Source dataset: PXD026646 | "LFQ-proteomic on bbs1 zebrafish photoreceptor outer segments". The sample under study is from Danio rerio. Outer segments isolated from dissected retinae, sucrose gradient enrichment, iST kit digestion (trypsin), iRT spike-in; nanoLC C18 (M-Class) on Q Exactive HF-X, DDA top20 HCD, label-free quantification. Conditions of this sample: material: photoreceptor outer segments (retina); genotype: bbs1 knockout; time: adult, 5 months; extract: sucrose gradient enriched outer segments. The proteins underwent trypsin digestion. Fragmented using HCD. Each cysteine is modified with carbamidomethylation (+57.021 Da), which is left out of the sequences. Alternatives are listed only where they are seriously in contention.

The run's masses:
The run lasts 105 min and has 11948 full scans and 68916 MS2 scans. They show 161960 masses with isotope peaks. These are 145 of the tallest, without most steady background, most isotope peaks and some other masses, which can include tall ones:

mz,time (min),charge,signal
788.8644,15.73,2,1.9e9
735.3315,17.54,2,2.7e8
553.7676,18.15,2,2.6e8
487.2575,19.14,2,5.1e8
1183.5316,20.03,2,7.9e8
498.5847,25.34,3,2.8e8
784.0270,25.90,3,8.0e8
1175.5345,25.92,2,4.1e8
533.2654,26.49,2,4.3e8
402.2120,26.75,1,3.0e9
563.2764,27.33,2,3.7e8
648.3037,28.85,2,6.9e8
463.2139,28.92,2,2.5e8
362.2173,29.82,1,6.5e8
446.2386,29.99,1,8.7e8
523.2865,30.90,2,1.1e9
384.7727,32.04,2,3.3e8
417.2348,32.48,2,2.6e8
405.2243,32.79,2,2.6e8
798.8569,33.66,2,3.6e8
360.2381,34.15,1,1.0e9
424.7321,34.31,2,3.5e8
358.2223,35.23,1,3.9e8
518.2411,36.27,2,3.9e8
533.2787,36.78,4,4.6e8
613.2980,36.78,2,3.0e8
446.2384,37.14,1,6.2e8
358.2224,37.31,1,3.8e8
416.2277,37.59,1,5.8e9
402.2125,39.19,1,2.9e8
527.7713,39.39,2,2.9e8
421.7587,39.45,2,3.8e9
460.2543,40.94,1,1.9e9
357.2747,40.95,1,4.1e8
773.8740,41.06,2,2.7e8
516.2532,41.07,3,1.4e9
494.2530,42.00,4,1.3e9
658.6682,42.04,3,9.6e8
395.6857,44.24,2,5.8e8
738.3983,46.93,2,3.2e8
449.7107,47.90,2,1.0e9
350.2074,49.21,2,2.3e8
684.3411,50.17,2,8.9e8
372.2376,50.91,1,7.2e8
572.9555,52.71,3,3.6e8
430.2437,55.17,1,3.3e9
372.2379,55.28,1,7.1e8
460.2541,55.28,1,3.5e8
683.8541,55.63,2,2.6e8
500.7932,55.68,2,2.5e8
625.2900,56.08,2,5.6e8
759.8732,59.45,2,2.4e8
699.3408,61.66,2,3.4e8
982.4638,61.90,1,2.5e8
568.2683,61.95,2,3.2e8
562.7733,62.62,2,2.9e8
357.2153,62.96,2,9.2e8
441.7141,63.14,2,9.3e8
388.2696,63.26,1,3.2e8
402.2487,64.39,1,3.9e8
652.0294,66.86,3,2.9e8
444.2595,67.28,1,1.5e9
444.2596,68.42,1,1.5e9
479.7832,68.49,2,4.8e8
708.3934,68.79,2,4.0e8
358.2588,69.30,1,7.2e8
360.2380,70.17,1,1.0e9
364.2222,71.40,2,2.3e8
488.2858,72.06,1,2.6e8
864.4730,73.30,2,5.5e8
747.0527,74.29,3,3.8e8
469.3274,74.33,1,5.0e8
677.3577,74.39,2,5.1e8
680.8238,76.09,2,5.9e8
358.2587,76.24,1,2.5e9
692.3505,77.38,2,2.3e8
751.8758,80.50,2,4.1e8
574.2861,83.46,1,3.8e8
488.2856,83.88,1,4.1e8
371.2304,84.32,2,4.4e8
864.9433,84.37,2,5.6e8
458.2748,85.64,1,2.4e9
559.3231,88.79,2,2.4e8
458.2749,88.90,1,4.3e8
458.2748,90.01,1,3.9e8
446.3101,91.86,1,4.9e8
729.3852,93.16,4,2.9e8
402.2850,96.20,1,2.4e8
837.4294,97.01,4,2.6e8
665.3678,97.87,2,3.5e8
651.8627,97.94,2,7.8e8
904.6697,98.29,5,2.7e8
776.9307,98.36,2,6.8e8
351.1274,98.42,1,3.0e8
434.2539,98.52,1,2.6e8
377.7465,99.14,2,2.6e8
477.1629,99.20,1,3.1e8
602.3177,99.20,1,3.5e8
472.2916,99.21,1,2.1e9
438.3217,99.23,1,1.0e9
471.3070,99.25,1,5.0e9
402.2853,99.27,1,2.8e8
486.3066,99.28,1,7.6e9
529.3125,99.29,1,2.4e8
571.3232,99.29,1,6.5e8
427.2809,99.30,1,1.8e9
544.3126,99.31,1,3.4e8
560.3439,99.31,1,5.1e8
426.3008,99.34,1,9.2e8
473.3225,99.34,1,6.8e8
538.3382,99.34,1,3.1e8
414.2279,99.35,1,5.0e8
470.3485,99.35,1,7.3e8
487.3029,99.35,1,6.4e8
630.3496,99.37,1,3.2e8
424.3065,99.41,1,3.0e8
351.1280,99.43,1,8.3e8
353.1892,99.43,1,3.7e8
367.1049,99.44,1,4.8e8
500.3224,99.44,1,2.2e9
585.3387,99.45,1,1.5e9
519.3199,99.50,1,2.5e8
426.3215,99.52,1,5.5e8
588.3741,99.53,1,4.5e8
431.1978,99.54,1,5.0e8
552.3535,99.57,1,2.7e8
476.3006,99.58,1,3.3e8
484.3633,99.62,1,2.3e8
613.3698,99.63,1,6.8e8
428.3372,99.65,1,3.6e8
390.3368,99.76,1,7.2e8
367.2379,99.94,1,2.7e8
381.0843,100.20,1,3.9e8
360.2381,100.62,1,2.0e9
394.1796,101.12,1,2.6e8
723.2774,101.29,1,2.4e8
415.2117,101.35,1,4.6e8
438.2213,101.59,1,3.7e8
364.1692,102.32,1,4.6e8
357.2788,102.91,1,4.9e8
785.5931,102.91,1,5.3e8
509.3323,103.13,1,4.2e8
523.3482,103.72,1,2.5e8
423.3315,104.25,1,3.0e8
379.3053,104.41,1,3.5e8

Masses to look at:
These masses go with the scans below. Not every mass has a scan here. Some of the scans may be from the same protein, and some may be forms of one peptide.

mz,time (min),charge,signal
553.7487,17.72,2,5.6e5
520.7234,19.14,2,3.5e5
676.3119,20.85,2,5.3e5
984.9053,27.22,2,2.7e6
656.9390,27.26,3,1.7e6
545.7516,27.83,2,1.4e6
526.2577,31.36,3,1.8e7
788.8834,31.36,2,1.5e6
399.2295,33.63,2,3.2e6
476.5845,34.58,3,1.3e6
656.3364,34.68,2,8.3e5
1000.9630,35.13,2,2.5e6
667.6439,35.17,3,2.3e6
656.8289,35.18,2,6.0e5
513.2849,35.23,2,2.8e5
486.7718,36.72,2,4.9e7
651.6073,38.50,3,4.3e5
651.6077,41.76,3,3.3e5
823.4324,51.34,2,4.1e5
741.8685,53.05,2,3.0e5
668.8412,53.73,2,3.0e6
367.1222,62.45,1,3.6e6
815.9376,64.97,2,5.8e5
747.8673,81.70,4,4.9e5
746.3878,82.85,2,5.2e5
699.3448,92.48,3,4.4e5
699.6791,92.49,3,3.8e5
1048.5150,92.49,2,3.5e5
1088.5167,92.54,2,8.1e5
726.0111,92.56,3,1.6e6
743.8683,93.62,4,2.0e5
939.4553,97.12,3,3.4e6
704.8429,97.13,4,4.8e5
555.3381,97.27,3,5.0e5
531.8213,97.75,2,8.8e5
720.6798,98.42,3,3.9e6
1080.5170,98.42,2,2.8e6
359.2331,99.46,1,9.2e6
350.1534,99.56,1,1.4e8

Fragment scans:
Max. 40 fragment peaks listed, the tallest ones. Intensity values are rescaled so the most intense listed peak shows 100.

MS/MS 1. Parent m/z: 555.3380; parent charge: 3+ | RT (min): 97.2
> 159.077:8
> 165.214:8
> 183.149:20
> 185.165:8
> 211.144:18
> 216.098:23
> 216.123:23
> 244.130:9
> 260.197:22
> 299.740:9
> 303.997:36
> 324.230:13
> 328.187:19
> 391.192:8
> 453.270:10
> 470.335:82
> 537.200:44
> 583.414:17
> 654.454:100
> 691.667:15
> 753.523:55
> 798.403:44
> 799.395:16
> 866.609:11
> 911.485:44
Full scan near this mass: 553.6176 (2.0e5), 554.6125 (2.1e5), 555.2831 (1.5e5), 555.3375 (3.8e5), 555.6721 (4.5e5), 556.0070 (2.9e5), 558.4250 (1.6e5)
Peak assignments:
ion	m/z
int PI-28	183.149
int PI	211.144
b2	216.098
int DK	244.130
y2	260.197
int LPL	324.230
b7-17^2	391.192
int PIEL	453.270
y4	470.335
y5	583.414
y6	654.454
y7	753.523
b7	798.403
y8	866.609
b8	911.485
Candidates, best first:
* SQDKPIELVALPLLK [confident]

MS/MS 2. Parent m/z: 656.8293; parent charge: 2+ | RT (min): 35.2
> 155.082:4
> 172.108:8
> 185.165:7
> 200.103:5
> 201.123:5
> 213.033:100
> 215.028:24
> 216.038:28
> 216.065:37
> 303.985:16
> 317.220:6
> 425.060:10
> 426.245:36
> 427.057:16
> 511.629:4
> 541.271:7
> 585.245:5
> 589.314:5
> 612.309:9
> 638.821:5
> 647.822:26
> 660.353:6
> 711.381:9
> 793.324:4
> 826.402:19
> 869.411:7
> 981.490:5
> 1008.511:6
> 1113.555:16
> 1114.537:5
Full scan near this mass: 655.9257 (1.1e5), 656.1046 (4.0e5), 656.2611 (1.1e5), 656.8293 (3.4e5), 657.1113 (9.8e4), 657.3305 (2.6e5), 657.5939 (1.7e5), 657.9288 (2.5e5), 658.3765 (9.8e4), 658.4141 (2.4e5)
Peak assignments:
ion	m/z
a2	172.108
b2	200.103
y4	426.245
y5	541.271
b6-17	585.245
y6	612.309
precursor-18^2	647.822
y7	711.381
y8	826.402
b9-18	869.411
y10-18	1008.511
y11	1113.555
Candidates, best first:
* QASSLDVAN[+0.9840]GPPR [confident]

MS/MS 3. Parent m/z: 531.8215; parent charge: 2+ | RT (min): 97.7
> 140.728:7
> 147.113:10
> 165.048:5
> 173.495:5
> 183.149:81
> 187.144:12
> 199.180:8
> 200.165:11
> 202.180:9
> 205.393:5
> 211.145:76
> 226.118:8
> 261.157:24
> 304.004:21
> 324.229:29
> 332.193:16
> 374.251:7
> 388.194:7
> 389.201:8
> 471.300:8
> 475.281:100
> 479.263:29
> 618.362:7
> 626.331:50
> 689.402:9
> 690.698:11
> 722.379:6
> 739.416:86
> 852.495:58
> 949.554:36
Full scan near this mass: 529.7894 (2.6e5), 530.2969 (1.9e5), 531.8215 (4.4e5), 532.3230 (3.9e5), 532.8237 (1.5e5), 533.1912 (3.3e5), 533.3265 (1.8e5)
Peak assignments:
ion	m/z
y1	147.113
a2	183.149
b2	211.145
y2	261.157
b3	324.229
y3	332.193
int PLLF	471.300
y8^2	475.281
y4	479.263
int PLLFF	618.362
y5	626.331
int PLLFFA	689.402
y6	739.416
y7	852.495
y8	949.554
Candidates, best first:
* IPLLFFANK [confident]

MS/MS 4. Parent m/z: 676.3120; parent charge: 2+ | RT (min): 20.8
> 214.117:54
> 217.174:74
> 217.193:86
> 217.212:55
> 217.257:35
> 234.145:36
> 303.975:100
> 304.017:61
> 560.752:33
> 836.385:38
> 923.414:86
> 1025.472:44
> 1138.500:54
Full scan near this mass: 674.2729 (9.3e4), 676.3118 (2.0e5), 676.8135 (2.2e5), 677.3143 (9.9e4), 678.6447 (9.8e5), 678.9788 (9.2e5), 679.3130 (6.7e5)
Peak assignments:
ion	m/z
b2	214.117
y2	234.145
y10-18^2	560.752
y7	836.385
y8	923.414
y10	1138.500
Candidates, best first:
* VNNTSENEMVSK [fairly confident]

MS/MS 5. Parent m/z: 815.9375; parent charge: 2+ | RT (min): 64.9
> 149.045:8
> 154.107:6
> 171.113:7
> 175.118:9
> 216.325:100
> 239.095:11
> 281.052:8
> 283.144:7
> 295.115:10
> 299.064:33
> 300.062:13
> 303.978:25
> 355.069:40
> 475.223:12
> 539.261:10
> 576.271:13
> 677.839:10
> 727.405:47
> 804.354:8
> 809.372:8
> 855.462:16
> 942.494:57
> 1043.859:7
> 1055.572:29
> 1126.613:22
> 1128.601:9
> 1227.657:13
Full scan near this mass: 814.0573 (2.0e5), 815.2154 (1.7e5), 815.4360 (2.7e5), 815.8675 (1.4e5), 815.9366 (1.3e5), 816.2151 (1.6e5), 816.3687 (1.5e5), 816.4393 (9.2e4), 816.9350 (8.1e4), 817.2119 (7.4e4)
Peak assignments:
ion	m/z
b2	171.113
y1	175.118
y6	727.405
y7	855.462
y8	942.494
y9	1055.572
y10	1126.613
Candidates, best first:
* VAMTTALSQPNLVER with an M+1 precursor [confident]

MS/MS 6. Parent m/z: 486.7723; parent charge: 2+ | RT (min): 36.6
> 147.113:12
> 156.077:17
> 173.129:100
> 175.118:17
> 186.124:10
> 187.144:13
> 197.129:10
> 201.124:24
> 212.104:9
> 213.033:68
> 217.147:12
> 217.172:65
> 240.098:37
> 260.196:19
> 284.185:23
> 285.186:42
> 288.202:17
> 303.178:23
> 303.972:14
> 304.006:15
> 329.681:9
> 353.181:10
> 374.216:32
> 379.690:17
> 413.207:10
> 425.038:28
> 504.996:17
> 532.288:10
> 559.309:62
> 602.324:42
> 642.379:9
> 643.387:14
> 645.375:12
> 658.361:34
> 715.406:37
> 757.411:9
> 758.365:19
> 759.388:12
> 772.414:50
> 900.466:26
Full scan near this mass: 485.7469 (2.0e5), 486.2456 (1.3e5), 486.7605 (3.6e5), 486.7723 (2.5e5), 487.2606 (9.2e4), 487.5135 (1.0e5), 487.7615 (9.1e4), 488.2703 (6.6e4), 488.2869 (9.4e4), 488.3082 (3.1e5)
Peak assignments: no assignments
Candidates, best first: none found

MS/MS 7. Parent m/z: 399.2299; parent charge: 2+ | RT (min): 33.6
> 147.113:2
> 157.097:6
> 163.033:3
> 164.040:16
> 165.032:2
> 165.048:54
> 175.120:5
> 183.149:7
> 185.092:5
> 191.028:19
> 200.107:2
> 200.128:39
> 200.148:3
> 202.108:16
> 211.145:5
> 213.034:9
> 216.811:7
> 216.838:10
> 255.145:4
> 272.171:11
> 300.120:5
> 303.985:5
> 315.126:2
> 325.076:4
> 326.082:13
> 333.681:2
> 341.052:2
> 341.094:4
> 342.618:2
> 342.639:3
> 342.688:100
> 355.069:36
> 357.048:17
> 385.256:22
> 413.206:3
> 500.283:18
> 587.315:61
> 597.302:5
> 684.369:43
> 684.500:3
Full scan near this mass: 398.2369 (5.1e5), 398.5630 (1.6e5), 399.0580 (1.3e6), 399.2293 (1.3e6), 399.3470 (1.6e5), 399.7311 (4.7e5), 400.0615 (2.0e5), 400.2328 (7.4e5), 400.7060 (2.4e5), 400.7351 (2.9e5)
Peak assignments:
ion	m/z
int PS-28	157.097
y1	175.120
a2	183.149
int PS	185.092
b2	211.145
y2-17	255.145
y2	272.171
int PSD	300.120
y6-18^2	333.681
y6^2	342.688
y3	385.256
b4	413.206
y4	500.283
y5	587.315
y6	684.369
Candidates, best first:
* IPSDIPR [confident]

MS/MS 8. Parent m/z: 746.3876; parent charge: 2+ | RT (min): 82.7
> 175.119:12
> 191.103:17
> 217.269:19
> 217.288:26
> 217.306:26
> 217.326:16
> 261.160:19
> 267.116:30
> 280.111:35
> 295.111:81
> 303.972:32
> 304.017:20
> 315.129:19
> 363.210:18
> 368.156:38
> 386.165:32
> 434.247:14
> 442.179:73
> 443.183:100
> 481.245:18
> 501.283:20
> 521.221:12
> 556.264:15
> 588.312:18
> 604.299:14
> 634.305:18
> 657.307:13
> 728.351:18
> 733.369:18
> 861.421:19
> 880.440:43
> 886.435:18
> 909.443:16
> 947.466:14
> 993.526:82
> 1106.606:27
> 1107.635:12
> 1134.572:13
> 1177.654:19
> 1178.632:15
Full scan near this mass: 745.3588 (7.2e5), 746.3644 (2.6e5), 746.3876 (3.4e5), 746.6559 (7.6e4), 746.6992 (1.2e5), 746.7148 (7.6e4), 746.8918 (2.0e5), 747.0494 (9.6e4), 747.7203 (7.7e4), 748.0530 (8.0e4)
Peak assignments:
ion	m/z
b3	315.129
b4-18	368.156
b4	386.165
b5-18	481.245
y5	521.221
y6	634.305
y7	733.369
y8	880.440
y9	993.526
y10	1106.606
y11	1177.654
Candidates, best first:
* EGQAIIFVIDSGDK [confident]

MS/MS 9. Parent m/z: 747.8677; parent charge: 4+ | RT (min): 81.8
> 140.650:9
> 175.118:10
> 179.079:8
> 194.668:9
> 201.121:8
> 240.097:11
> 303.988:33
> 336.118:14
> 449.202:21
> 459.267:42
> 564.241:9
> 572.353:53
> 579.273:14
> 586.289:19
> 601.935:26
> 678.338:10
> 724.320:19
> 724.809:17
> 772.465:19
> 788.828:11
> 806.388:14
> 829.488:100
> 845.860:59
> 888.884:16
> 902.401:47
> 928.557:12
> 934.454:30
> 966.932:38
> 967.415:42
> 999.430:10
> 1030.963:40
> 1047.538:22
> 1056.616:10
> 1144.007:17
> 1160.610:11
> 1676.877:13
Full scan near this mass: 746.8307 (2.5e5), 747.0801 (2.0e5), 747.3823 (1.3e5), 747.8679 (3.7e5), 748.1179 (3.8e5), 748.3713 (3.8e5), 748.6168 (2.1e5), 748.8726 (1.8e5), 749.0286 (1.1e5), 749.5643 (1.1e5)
Peak assignments:
ion	m/z
y1	175.118
y4	459.267
b14^3	564.241
y5	572.353
b5	586.289
b15^3	601.935
b12^2	724.320
y7	772.465
b13^2	788.828
y8	829.488
b14^2	845.860
b15^2	902.401
y9	928.557
b16^2	966.932
b17^2	1030.963
y10	1056.616
b20-17^2	1144.007
Candidates, best first:
* RVTNDARENEM[+15.9949]DENLEQVGSIIGNLR [fairly confident]

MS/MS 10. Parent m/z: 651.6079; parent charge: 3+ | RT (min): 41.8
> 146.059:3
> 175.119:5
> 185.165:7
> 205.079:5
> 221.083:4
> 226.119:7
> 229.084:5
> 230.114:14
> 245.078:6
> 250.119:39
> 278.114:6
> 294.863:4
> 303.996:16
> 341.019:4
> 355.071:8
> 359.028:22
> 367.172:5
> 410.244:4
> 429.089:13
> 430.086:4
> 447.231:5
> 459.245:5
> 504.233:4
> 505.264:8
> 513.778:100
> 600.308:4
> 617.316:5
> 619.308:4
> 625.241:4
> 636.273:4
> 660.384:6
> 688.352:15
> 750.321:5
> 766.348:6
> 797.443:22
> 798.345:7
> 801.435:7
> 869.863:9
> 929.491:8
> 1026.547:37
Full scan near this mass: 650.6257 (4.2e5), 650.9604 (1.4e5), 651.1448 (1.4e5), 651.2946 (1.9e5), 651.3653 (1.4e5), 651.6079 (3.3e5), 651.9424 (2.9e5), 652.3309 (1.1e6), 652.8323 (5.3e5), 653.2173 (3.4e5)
Peak assignments:
ion	m/z
y1	175.119
b2	229.084
y4-17	504.233
y5	636.273
y6	750.321
y13-64^2	766.348
y13^2	798.345
Candidates, best first:
* [+42.0106]-ADESDMRNELNDM[+15.9949]QAR [fairly confident]

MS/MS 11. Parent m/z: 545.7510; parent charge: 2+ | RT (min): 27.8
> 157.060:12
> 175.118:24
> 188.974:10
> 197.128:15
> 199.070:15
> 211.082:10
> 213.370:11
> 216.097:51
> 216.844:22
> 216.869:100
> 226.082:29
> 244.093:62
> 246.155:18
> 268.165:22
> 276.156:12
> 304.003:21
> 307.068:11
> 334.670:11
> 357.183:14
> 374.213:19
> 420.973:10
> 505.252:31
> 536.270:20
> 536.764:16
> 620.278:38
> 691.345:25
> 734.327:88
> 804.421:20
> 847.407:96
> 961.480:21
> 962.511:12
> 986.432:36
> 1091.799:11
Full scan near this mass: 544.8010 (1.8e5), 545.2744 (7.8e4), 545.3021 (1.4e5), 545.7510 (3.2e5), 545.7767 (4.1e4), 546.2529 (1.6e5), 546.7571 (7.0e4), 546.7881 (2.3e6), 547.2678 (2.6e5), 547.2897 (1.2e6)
Peak assignments:
ion	m/z
y1	175.118
a2	216.097
b2-18	226.082
b2	244.093
y2	246.155
b3	357.183
y3	374.213
y4	505.252
y5	620.278
y6	734.327
y7	847.407
Candidates, best first:
* NELNDMQAR [confident]

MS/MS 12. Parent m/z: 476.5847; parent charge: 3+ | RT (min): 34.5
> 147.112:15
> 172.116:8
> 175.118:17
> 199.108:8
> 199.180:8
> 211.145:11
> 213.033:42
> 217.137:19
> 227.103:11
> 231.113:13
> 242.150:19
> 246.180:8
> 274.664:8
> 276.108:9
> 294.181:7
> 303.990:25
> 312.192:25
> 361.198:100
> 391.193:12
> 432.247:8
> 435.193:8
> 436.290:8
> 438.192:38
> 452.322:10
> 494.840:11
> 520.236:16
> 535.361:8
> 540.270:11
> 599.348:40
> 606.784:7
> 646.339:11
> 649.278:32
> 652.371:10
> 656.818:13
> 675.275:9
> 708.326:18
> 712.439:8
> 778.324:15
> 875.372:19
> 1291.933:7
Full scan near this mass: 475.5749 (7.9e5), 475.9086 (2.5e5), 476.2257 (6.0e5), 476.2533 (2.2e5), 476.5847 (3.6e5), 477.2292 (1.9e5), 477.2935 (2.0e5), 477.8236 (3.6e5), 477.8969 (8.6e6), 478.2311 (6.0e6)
Peak assignments:
ion	m/z
y1	175.118
int PLT-18	294.181
int PLT	312.192
y3	391.193
y7^2	438.192
b4	452.322
y4	520.236
b5-18	535.361
y5	649.278
y6	778.324
y7	875.372
Candidates, best first:
* KIPLTPEEESER [confident]

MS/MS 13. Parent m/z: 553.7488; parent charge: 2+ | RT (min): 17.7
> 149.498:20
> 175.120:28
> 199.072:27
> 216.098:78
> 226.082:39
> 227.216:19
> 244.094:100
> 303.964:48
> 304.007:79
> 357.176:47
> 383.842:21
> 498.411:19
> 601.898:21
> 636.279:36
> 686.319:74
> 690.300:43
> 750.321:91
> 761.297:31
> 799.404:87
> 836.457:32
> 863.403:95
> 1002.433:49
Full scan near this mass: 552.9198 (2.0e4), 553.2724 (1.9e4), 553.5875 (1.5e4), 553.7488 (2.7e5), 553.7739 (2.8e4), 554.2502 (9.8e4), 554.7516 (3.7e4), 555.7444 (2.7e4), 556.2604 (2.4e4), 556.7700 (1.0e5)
Relative to scan 11, the neutral mass is about 16.00 Da heavier. Recurring here: scan 11's b2, b3 and y1. Shifted by that mass: that scan's y5 to 636.279, y6 to 750.321, y7 to 863.403.
Peak assignments:
ion	m/z
y1	175.120
a2	216.098
b2-18	226.082
b2	244.094
b3	357.176
y5	636.279
y6-64	686.319
y6	750.321
y7-64	799.404
y7	863.403
Candidates, best first:
* NELNDM[+15.9949]QAR [confident]

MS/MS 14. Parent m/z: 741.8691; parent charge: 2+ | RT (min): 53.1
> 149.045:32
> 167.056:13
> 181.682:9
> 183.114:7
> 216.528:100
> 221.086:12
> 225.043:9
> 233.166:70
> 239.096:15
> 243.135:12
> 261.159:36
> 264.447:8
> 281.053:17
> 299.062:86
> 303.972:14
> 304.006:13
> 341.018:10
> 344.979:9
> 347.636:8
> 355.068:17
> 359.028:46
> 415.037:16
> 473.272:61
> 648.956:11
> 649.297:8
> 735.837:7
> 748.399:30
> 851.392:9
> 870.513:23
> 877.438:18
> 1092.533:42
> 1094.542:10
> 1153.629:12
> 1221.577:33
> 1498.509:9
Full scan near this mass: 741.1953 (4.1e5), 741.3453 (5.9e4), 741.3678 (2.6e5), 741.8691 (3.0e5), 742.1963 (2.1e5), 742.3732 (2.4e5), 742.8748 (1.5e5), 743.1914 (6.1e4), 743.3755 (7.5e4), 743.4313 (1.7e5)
Peak assignments:
ion	m/z
a2	233.166
b2	261.159
y5	473.272
y7	748.399
y8	877.438
y10	1092.533
y11	1221.577
Candidates, best first:
* FLESQEFQPSAAK with an M+1 precursor [fairly confident]

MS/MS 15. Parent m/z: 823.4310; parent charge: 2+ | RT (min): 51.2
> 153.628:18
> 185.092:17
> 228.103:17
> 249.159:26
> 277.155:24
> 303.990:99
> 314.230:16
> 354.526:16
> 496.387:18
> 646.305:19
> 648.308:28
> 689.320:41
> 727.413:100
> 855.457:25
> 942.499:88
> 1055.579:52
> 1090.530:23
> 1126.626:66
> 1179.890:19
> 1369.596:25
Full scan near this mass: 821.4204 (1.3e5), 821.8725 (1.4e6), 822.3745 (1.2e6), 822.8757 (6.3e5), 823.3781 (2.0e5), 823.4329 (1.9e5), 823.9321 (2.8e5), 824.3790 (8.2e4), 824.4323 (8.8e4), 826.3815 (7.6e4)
Peak assignments:
ion	m/z
y6	727.413
y7	855.457
y8	942.499
y9	1055.579
y10	1126.626
Candidates, best first:
* VAM[+15.9949]TTALSQPNLVER [fairly confident]

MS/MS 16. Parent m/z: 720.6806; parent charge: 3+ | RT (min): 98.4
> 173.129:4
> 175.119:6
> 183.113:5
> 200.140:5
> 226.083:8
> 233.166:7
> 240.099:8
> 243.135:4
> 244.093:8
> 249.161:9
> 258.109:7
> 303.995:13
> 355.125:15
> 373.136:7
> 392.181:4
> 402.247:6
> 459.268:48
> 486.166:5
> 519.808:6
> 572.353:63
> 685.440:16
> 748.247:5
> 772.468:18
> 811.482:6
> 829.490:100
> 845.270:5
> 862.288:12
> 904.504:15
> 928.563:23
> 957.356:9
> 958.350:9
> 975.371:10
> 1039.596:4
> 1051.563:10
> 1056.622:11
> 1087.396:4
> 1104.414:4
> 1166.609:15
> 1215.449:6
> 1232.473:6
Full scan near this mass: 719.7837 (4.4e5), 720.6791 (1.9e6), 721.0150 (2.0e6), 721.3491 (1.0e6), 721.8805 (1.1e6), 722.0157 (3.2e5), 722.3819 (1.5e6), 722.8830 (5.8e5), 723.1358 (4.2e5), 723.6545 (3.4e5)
Compared with scan 9, the neutral mass is about 828.42 Da lighter. Shared peaks include that scan's y1, y4, y5, y7, y8, y9 and y10.
Peak assignments:
ion	m/z
y1	175.119
b2-18	226.083
int EQ-18	240.099
int LE	243.135
b2	244.093
int EQ	258.109
b3-18	355.125
b3	373.136
y3	402.247
y4	459.268
b4-18	486.166
y10-18^2	519.808
y5	572.353
y6	685.440
b6	748.247
y7	772.468
y8-18	811.482
y8	829.490
b7-17	845.270
b7	862.288
y9	928.563
b8-18	957.356
b8-17	958.350
b8	975.371
y10-17	1039.596
y10	1056.622
b9-17	1087.396
b9	1104.414
b10-17	1215.449
b10	1232.473
Candidates, best first:
* ENEMDENLEQVGSIIGNLR [confident]

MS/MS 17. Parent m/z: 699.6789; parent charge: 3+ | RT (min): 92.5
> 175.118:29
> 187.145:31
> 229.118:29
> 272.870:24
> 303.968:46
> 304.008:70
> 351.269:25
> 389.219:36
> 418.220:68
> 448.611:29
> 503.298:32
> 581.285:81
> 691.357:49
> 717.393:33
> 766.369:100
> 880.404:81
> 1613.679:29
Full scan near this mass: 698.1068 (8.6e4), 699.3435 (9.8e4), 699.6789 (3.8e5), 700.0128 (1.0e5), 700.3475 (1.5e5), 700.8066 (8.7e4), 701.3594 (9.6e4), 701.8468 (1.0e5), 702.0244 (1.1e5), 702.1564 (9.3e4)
Peak assignments:
ion	m/z
y1	175.118
b3	389.219
y3	418.220
y4	581.285
b6	717.393
y6	766.369
y7	880.404
Candidates, best first:
* QFLLTNLEEQNGQYGWR with an M+1 precursor [fairly confident]

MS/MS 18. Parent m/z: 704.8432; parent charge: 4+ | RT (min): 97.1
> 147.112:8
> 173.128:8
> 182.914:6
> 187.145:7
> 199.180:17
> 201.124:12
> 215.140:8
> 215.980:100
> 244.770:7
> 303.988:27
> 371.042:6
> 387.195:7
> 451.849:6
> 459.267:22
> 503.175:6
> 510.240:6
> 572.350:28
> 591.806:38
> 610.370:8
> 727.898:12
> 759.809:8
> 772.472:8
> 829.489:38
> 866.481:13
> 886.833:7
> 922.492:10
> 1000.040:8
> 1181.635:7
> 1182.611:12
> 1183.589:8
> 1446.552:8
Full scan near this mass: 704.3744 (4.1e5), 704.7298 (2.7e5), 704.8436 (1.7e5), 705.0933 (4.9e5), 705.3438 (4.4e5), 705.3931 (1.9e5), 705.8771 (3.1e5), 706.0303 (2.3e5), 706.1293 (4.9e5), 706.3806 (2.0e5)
Against scan 16, this peptide measures about 656.32 Da heavier. Recurring here: that scan's y4, y5, y7 and y8.
Peak assignments:
ion	m/z
a2	173.128
b2	201.124
y4	459.267
y5	572.350
b13^2	759.809
y7	772.472
y8	829.489
Candidates, best first:
* VTNDARENEMDENLEQVGSIIGNLR [fairly confident]

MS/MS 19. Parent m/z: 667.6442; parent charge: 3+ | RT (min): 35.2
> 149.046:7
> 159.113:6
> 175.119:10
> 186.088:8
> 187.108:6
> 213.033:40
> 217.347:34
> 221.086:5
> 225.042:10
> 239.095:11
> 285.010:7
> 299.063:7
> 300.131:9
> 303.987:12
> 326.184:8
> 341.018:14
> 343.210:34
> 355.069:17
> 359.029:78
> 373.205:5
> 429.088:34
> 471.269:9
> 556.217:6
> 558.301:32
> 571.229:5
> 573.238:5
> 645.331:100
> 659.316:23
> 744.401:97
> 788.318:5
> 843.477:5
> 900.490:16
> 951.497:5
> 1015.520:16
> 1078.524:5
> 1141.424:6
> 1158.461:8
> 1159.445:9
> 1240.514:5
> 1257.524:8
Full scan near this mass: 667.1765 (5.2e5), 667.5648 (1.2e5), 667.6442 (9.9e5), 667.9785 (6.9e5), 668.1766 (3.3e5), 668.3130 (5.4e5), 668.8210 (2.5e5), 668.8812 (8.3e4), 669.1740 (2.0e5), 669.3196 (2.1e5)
Peak assignments:
ion	m/z
int VS-28	159.113
y1	175.119
int GQ	186.088
int VS	187.108
b4	300.131
y3-17	326.184
y3	343.210
y4	471.269
b6-17	556.217
y5	558.301
b6	573.238
y6	645.331
y7	744.401
y8	843.477
y9	900.490
y10	1015.520
b12-17	1141.424
b12	1158.461
b13	1257.524
Candidates, best first:
* GGGQSWGNNQDGVVSSQPAR [confident]

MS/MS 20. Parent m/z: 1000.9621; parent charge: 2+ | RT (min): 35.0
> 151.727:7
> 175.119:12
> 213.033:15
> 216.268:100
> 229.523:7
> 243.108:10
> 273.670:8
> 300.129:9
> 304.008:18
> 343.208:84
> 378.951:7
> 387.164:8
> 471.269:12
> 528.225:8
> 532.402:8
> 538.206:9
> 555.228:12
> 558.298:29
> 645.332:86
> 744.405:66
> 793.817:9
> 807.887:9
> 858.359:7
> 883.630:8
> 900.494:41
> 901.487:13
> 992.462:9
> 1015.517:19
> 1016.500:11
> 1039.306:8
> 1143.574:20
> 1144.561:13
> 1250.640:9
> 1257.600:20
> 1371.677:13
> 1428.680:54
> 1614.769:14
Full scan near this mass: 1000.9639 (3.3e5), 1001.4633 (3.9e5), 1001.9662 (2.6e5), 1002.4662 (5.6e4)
Same neutral mass as scan 19, at another charge and at about the same time. Recurring here: scan 19's y1, y3, y4, y5, y6, y7, y9 and y10.
Peak assignments:
ion	m/z
y1	175.119
int NQ	243.108
b4	300.129
y3	343.208
b5	387.164
y4	471.269
b6-18	555.228
y5	558.298
y6	645.332
y7	744.405
y15^2	807.887
b9	858.359
y9	900.494
precursor-17^2	992.462
y10	1015.517
y11	1143.574
y12	1257.600
y13	1371.677
y14	1428.680
y15	1614.769
Candidates, best first:
* GGGQSWGNNQDGVVSSQPAR [confident]

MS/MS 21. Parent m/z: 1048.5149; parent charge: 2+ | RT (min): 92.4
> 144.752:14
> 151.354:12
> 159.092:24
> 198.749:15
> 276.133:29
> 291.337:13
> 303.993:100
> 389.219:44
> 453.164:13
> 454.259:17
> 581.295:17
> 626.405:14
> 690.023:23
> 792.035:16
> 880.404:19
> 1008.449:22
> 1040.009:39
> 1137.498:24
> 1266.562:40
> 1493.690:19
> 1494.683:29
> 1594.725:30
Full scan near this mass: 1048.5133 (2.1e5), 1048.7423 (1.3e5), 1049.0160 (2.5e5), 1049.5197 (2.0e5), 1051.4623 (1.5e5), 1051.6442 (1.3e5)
Peak assignments:
ion	m/z
imm(W)	159.092
b2	276.133
b3	389.219
y7	880.404
y8	1008.449
precursor-17^2	1040.009
y9	1137.498
y10	1266.562
y12	1493.690
y12 M+1	1494.683
y13	1594.725
Candidates, best first:
* QFLLTNLEEQNGQYGWR [confident]

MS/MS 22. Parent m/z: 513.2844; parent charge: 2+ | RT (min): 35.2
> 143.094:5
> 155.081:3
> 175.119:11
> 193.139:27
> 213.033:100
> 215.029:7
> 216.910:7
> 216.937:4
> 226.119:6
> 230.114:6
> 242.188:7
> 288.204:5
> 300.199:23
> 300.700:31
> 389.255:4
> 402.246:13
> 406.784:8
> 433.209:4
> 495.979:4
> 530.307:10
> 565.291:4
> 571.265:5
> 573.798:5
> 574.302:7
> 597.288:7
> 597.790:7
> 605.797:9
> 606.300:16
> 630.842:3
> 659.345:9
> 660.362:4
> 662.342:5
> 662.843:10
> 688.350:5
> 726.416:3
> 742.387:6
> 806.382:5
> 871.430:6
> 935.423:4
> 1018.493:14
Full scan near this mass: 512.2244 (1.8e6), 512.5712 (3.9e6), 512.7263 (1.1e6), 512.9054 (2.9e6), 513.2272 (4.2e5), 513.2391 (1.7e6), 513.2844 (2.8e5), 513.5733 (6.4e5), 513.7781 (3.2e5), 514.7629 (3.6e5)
Peak assignments:
ion	m/z
y6	726.416
b7	742.387
Candidates, best first:
* EAVLESLHK [leaning]

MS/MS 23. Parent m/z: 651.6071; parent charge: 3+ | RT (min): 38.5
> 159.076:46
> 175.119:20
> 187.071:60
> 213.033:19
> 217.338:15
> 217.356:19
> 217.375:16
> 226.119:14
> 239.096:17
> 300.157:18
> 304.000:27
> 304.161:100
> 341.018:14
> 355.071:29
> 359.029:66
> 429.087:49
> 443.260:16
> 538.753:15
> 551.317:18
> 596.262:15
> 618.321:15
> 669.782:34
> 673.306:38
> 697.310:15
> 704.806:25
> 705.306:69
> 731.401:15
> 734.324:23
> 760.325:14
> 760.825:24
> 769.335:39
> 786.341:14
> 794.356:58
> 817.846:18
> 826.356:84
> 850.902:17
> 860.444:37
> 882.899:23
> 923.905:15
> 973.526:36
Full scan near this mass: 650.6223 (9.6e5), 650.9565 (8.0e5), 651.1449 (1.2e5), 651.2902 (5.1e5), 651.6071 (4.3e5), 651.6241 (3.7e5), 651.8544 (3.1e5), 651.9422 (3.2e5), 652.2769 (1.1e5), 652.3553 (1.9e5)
Peak assignments:
ion	m/z
y1	175.119
y11^2	697.310
y6	734.324
Candidates, best first:
* [+42.0106]-ADESDM[+15.9949]RNELNDMQAR [tentative]

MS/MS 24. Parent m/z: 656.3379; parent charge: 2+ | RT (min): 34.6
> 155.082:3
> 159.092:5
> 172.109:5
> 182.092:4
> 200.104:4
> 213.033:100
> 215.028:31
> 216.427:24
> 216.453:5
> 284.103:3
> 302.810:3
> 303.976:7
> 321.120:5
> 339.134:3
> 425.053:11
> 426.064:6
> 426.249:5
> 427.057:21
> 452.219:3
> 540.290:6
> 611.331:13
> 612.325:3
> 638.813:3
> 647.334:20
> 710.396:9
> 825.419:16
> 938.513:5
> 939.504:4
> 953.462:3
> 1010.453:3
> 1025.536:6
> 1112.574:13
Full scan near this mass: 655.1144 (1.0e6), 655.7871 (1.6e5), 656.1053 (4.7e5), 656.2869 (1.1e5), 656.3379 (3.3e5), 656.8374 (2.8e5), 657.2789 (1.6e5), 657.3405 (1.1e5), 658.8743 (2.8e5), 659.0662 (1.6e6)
Compared with scan 2, this peptide measures about 0.98 Da lighter. The peaks in common include scan 2's b2 and y4. Shifted by that mass: that scan's y5 to 540.290, y6 to 611.331, y7 to 710.396, y8 to 825.419, y11 to 1112.574.
Peak assignments:
ion	m/z
a2	172.109
b2-18	182.092
b2	200.104
y4	426.249
y5	540.290
y6	611.331
precursor-18^2	647.334
y7	710.396
y8	825.419
y9	938.513
y10	1025.536
y11	1112.574
Candidates, best first:
* QASSLDVANGPPR [confident]

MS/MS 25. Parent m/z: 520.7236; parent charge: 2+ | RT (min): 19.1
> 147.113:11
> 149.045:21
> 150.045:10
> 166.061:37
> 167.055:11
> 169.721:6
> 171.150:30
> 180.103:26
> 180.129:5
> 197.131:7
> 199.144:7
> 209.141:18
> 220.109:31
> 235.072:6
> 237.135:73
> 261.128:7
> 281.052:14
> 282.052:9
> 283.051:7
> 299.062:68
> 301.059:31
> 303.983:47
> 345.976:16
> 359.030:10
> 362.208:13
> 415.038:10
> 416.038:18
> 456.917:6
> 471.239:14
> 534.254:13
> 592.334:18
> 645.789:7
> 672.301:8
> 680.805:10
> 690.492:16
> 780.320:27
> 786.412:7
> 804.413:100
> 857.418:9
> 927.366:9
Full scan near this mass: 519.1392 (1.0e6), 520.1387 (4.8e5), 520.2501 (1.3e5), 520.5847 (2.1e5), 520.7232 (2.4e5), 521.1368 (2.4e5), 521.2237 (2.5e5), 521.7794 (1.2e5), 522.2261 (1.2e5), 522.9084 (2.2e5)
Peak assignments:
ion	m/z
y1	147.113
b2-64	197.131
b2	261.128
y5	534.254
y7	780.320
y8	927.366
Candidates, best first:
* IM[+15.9949]DMADSNK [fairly confident]

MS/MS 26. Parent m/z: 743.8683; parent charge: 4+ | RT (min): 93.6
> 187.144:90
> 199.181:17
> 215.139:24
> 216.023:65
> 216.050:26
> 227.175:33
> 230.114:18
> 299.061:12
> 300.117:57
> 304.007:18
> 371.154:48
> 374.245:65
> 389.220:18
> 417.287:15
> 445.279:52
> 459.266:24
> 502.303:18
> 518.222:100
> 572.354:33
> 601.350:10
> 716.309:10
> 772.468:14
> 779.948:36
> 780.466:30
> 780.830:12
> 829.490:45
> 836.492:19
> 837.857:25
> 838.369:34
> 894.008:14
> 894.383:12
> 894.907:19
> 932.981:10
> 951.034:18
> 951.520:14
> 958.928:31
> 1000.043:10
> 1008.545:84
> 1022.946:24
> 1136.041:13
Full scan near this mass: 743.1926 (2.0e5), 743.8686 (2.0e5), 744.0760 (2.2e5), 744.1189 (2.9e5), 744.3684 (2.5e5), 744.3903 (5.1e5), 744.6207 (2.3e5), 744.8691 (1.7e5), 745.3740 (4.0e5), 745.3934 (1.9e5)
Compared with scan 9, the neutral mass is about 16.00 Da lighter. Shared peaks include that scan's y4, y5, y7 and y8. Moved by the same mass, divided by the ion's charge: that scan's b12^2 to 716.309, b13^2 to 780.830, b14^2 to 837.857, b16^2 to 958.928, b17^2 to 1022.946.
Peak assignments:
ion	m/z
y4	459.266
y5	572.354
b12^2	716.309
y7	772.468
b13^2	780.830
y8	829.490
b14^2	837.857
b16^2	958.928
b17^2	1022.946
Candidates, best first:
* RVTNDARENEMDENLEQVGSIIGNLR [fairly confident]

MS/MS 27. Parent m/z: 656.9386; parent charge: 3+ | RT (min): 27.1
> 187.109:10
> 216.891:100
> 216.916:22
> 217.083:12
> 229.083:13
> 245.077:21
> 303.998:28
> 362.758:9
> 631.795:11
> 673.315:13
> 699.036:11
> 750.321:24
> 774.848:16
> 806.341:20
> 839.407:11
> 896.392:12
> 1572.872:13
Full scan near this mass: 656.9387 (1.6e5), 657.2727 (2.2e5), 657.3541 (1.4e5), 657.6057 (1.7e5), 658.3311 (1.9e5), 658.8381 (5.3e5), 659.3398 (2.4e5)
Against scan 10, the neutral mass is about 15.99 Da heavier. Shared peaks include that scan's b2 and y6. Moved by the same mass, divided by the ion's charge: scan 10's y13^2 to 806.341.
Peak assignments:
ion	m/z
b2	229.083
y10^2	631.795
y6	750.321
y13^2	806.341
Candidates, best first:
* [+42.0106]-ADESDM[+15.9949]RNELNDM[+15.9949]QAR [fairly confident]

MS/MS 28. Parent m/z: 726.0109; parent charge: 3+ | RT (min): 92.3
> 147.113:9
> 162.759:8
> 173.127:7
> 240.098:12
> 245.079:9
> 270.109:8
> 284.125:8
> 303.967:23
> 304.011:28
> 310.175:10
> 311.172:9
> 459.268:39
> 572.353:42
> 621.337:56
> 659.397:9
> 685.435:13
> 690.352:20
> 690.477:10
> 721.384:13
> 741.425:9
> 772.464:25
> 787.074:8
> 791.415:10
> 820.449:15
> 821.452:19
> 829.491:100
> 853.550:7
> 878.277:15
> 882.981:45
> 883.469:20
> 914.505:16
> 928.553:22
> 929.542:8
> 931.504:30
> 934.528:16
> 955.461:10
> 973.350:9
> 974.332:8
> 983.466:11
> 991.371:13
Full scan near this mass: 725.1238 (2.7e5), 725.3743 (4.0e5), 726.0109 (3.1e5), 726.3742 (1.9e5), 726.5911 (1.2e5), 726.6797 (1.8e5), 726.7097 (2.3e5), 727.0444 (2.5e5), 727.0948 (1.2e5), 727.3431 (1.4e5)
Relative to scan 16, the neutral mass is about 15.99 Da heavier. Recurring here: that scan's y4, y5, y6, y7, y8 and y9. Shifted by that mass: that scan's b7 to 878.277, b8 to 991.371.
Peak assignments:
ion	m/z
y4	459.268
y5	572.353
y6	685.435
y7	772.464
y8	829.491
b7	878.277
y9	928.553
b8-18	973.350
b8-17	974.332
b8	991.371
Candidates, best first:
* ENEM[+15.9949]DENLEQVGSIIGNLR [fairly confident]

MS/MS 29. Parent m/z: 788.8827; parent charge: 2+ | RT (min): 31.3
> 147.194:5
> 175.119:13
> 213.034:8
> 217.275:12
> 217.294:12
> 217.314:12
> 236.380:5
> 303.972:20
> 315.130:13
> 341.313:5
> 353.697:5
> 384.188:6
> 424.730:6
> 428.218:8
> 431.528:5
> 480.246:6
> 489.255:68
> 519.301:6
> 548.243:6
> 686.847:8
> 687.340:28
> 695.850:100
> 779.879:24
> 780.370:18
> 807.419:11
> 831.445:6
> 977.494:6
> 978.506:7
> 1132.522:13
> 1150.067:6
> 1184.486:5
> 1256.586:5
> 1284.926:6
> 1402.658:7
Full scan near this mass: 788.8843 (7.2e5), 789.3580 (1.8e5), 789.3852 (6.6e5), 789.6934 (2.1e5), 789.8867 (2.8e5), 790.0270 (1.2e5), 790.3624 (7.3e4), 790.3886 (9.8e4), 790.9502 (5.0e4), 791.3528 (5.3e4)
Peak assignments:
ion	m/z
y1	175.119
b3	315.130
y7^2	424.730
b4	428.218
y8-18^2	480.246
y8^2	489.255
y4	519.301
y12-18^2	686.847
y12-17^2	687.340
y12^2	695.850
precursor-18^2	779.879
precursor-17^2	780.370
y8	977.494
y8 M+1	978.506
y10-17	1132.522
b13	1402.658
Candidates, best first:
* ADQLGDESLESTRR [confident]

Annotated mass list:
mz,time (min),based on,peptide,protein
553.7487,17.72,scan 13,NELNDM[+15.9949]QAR,snap25b
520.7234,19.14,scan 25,IM[+15.9949]DMADSNK,snap25b
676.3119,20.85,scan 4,VNNTSENEMVSK,si:ch211-288g17.3
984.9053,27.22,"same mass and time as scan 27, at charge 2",[+42.0106]-ADESDM[+15.9949]RNELNDM[+15.9949]QAR,snap25b
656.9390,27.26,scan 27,[+42.0106]-ADESDM[+15.9949]RNELNDM[+15.9949]QAR,snap25b
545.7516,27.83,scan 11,NELNDMQAR,snap25b
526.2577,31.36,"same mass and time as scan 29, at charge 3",ADQLGDESLESTRR,snap25b
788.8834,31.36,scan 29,ADQLGDESLESTRR,snap25b
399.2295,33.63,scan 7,IPSDIPR,abhd11
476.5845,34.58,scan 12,KIPLTPEEESER,si:ch211-288g17.3
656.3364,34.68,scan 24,QASSLDVANGPPR,si:ch211-288g17.3
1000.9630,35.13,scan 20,GGGQSWGNNQDGVVSSQPAR,snap25b
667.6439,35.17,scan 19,GGGQSWGNNQDGVVSSQPAR,snap25b
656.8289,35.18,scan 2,QASSLDVAN[+0.9840]GPPR,si:ch211-288g17.3
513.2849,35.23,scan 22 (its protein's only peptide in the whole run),EAVLESLHK (uncertain),"arpc1b, if the peptide is right (rests on one peptide)"
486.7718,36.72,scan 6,unassigned,-
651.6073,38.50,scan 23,[+42.0106]-ADESDM[+15.9949]RNELNDMQAR (uncertain),"snap25b, if the peptide is right"
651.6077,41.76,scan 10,[+42.0106]-ADESDMRNELNDM[+15.9949]QAR,snap25b
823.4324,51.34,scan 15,VAM[+15.9949]TTALSQPNLVER,abhd11
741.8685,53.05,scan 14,FLESQEFQPSAAK with an M+1 precursor,ppp2r5ea
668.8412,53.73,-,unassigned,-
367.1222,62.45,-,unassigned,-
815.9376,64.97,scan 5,VAMTTALSQPNLVER with an M+1 precursor,abhd11
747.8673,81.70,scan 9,RVTNDARENEM[+15.9949]DENLEQVGSIIGNLR,snap25b
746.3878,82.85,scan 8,EGQAIIFVIDSGDK,arl6
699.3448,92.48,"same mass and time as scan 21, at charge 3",QFLLTNLEEQNGQYGWR,abhd11
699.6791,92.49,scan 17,QFLLTNLEEQNGQYGWR with an M+1 precursor,abhd11
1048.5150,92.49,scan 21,QFLLTNLEEQNGQYGWR,abhd11
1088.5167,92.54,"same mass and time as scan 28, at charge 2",ENEM[+15.9949]DENLEQVGSIIGNLR,snap25b
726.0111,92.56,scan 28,ENEM[+15.9949]DENLEQVGSIIGNLR,snap25b
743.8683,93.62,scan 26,RVTNDARENEMDENLEQVGSIIGNLR,snap25b
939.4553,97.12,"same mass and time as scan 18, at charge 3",VTNDARENEMDENLEQVGSIIGNLR,snap25b
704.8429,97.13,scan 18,VTNDARENEMDENLEQVGSIIGNLR,snap25b
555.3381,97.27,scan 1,SQDKPIELVALPLLK,ppp2r5ea
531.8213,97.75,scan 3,IPLLFFANK,arl6
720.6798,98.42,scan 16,ENEMDENLEQVGSIIGNLR,snap25b
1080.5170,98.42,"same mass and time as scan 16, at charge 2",ENEMDENLEQVGSIIGNLR,snap25b
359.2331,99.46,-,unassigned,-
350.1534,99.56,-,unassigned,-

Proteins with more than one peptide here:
- Scans 1 and 14: 2 peptides of Serine/threonine protein phosphatase 2A regulatory subunit (ppp2r5ea, Q8AXX6). These scans cover residues 38-52 and 161-173 of its 468 residues.
- Scans 2, 4, 12 and 24: 3 peptides of Chromosomal protein D1 (si:ch211-288g17.3, A3KPI6). These scans cover residues 80-91, 142-154 and 362-373 of its 378 residues.
- Scans 3 and 8: 2 peptides of ADP-ribosylation factor-like protein 6 (arl6, Q5M9P8). These scans cover residues 86-99 and 123-131 of its 186 residues.
- Scans 5, 7, 15, 17 and 21: 3 peptides of sn-1-specific diacylglycerol lipase ABHD11 (abhd11, Q6DRD9). These scans cover residues 147-161, 190-196 and 218-234 of its 317 residues.
- Scans 9, 10, 11, 13, 16, 18, 19, 20, 25, 26, 27, 28 and 29: 8 peptides of Synaptosomal-associated protein 25-B (snap25b, Q6PC54). These scans cover residues 2-31, 97-116, 133-158 and 178-186 of its 203 residues. Scan 23 may belong here too.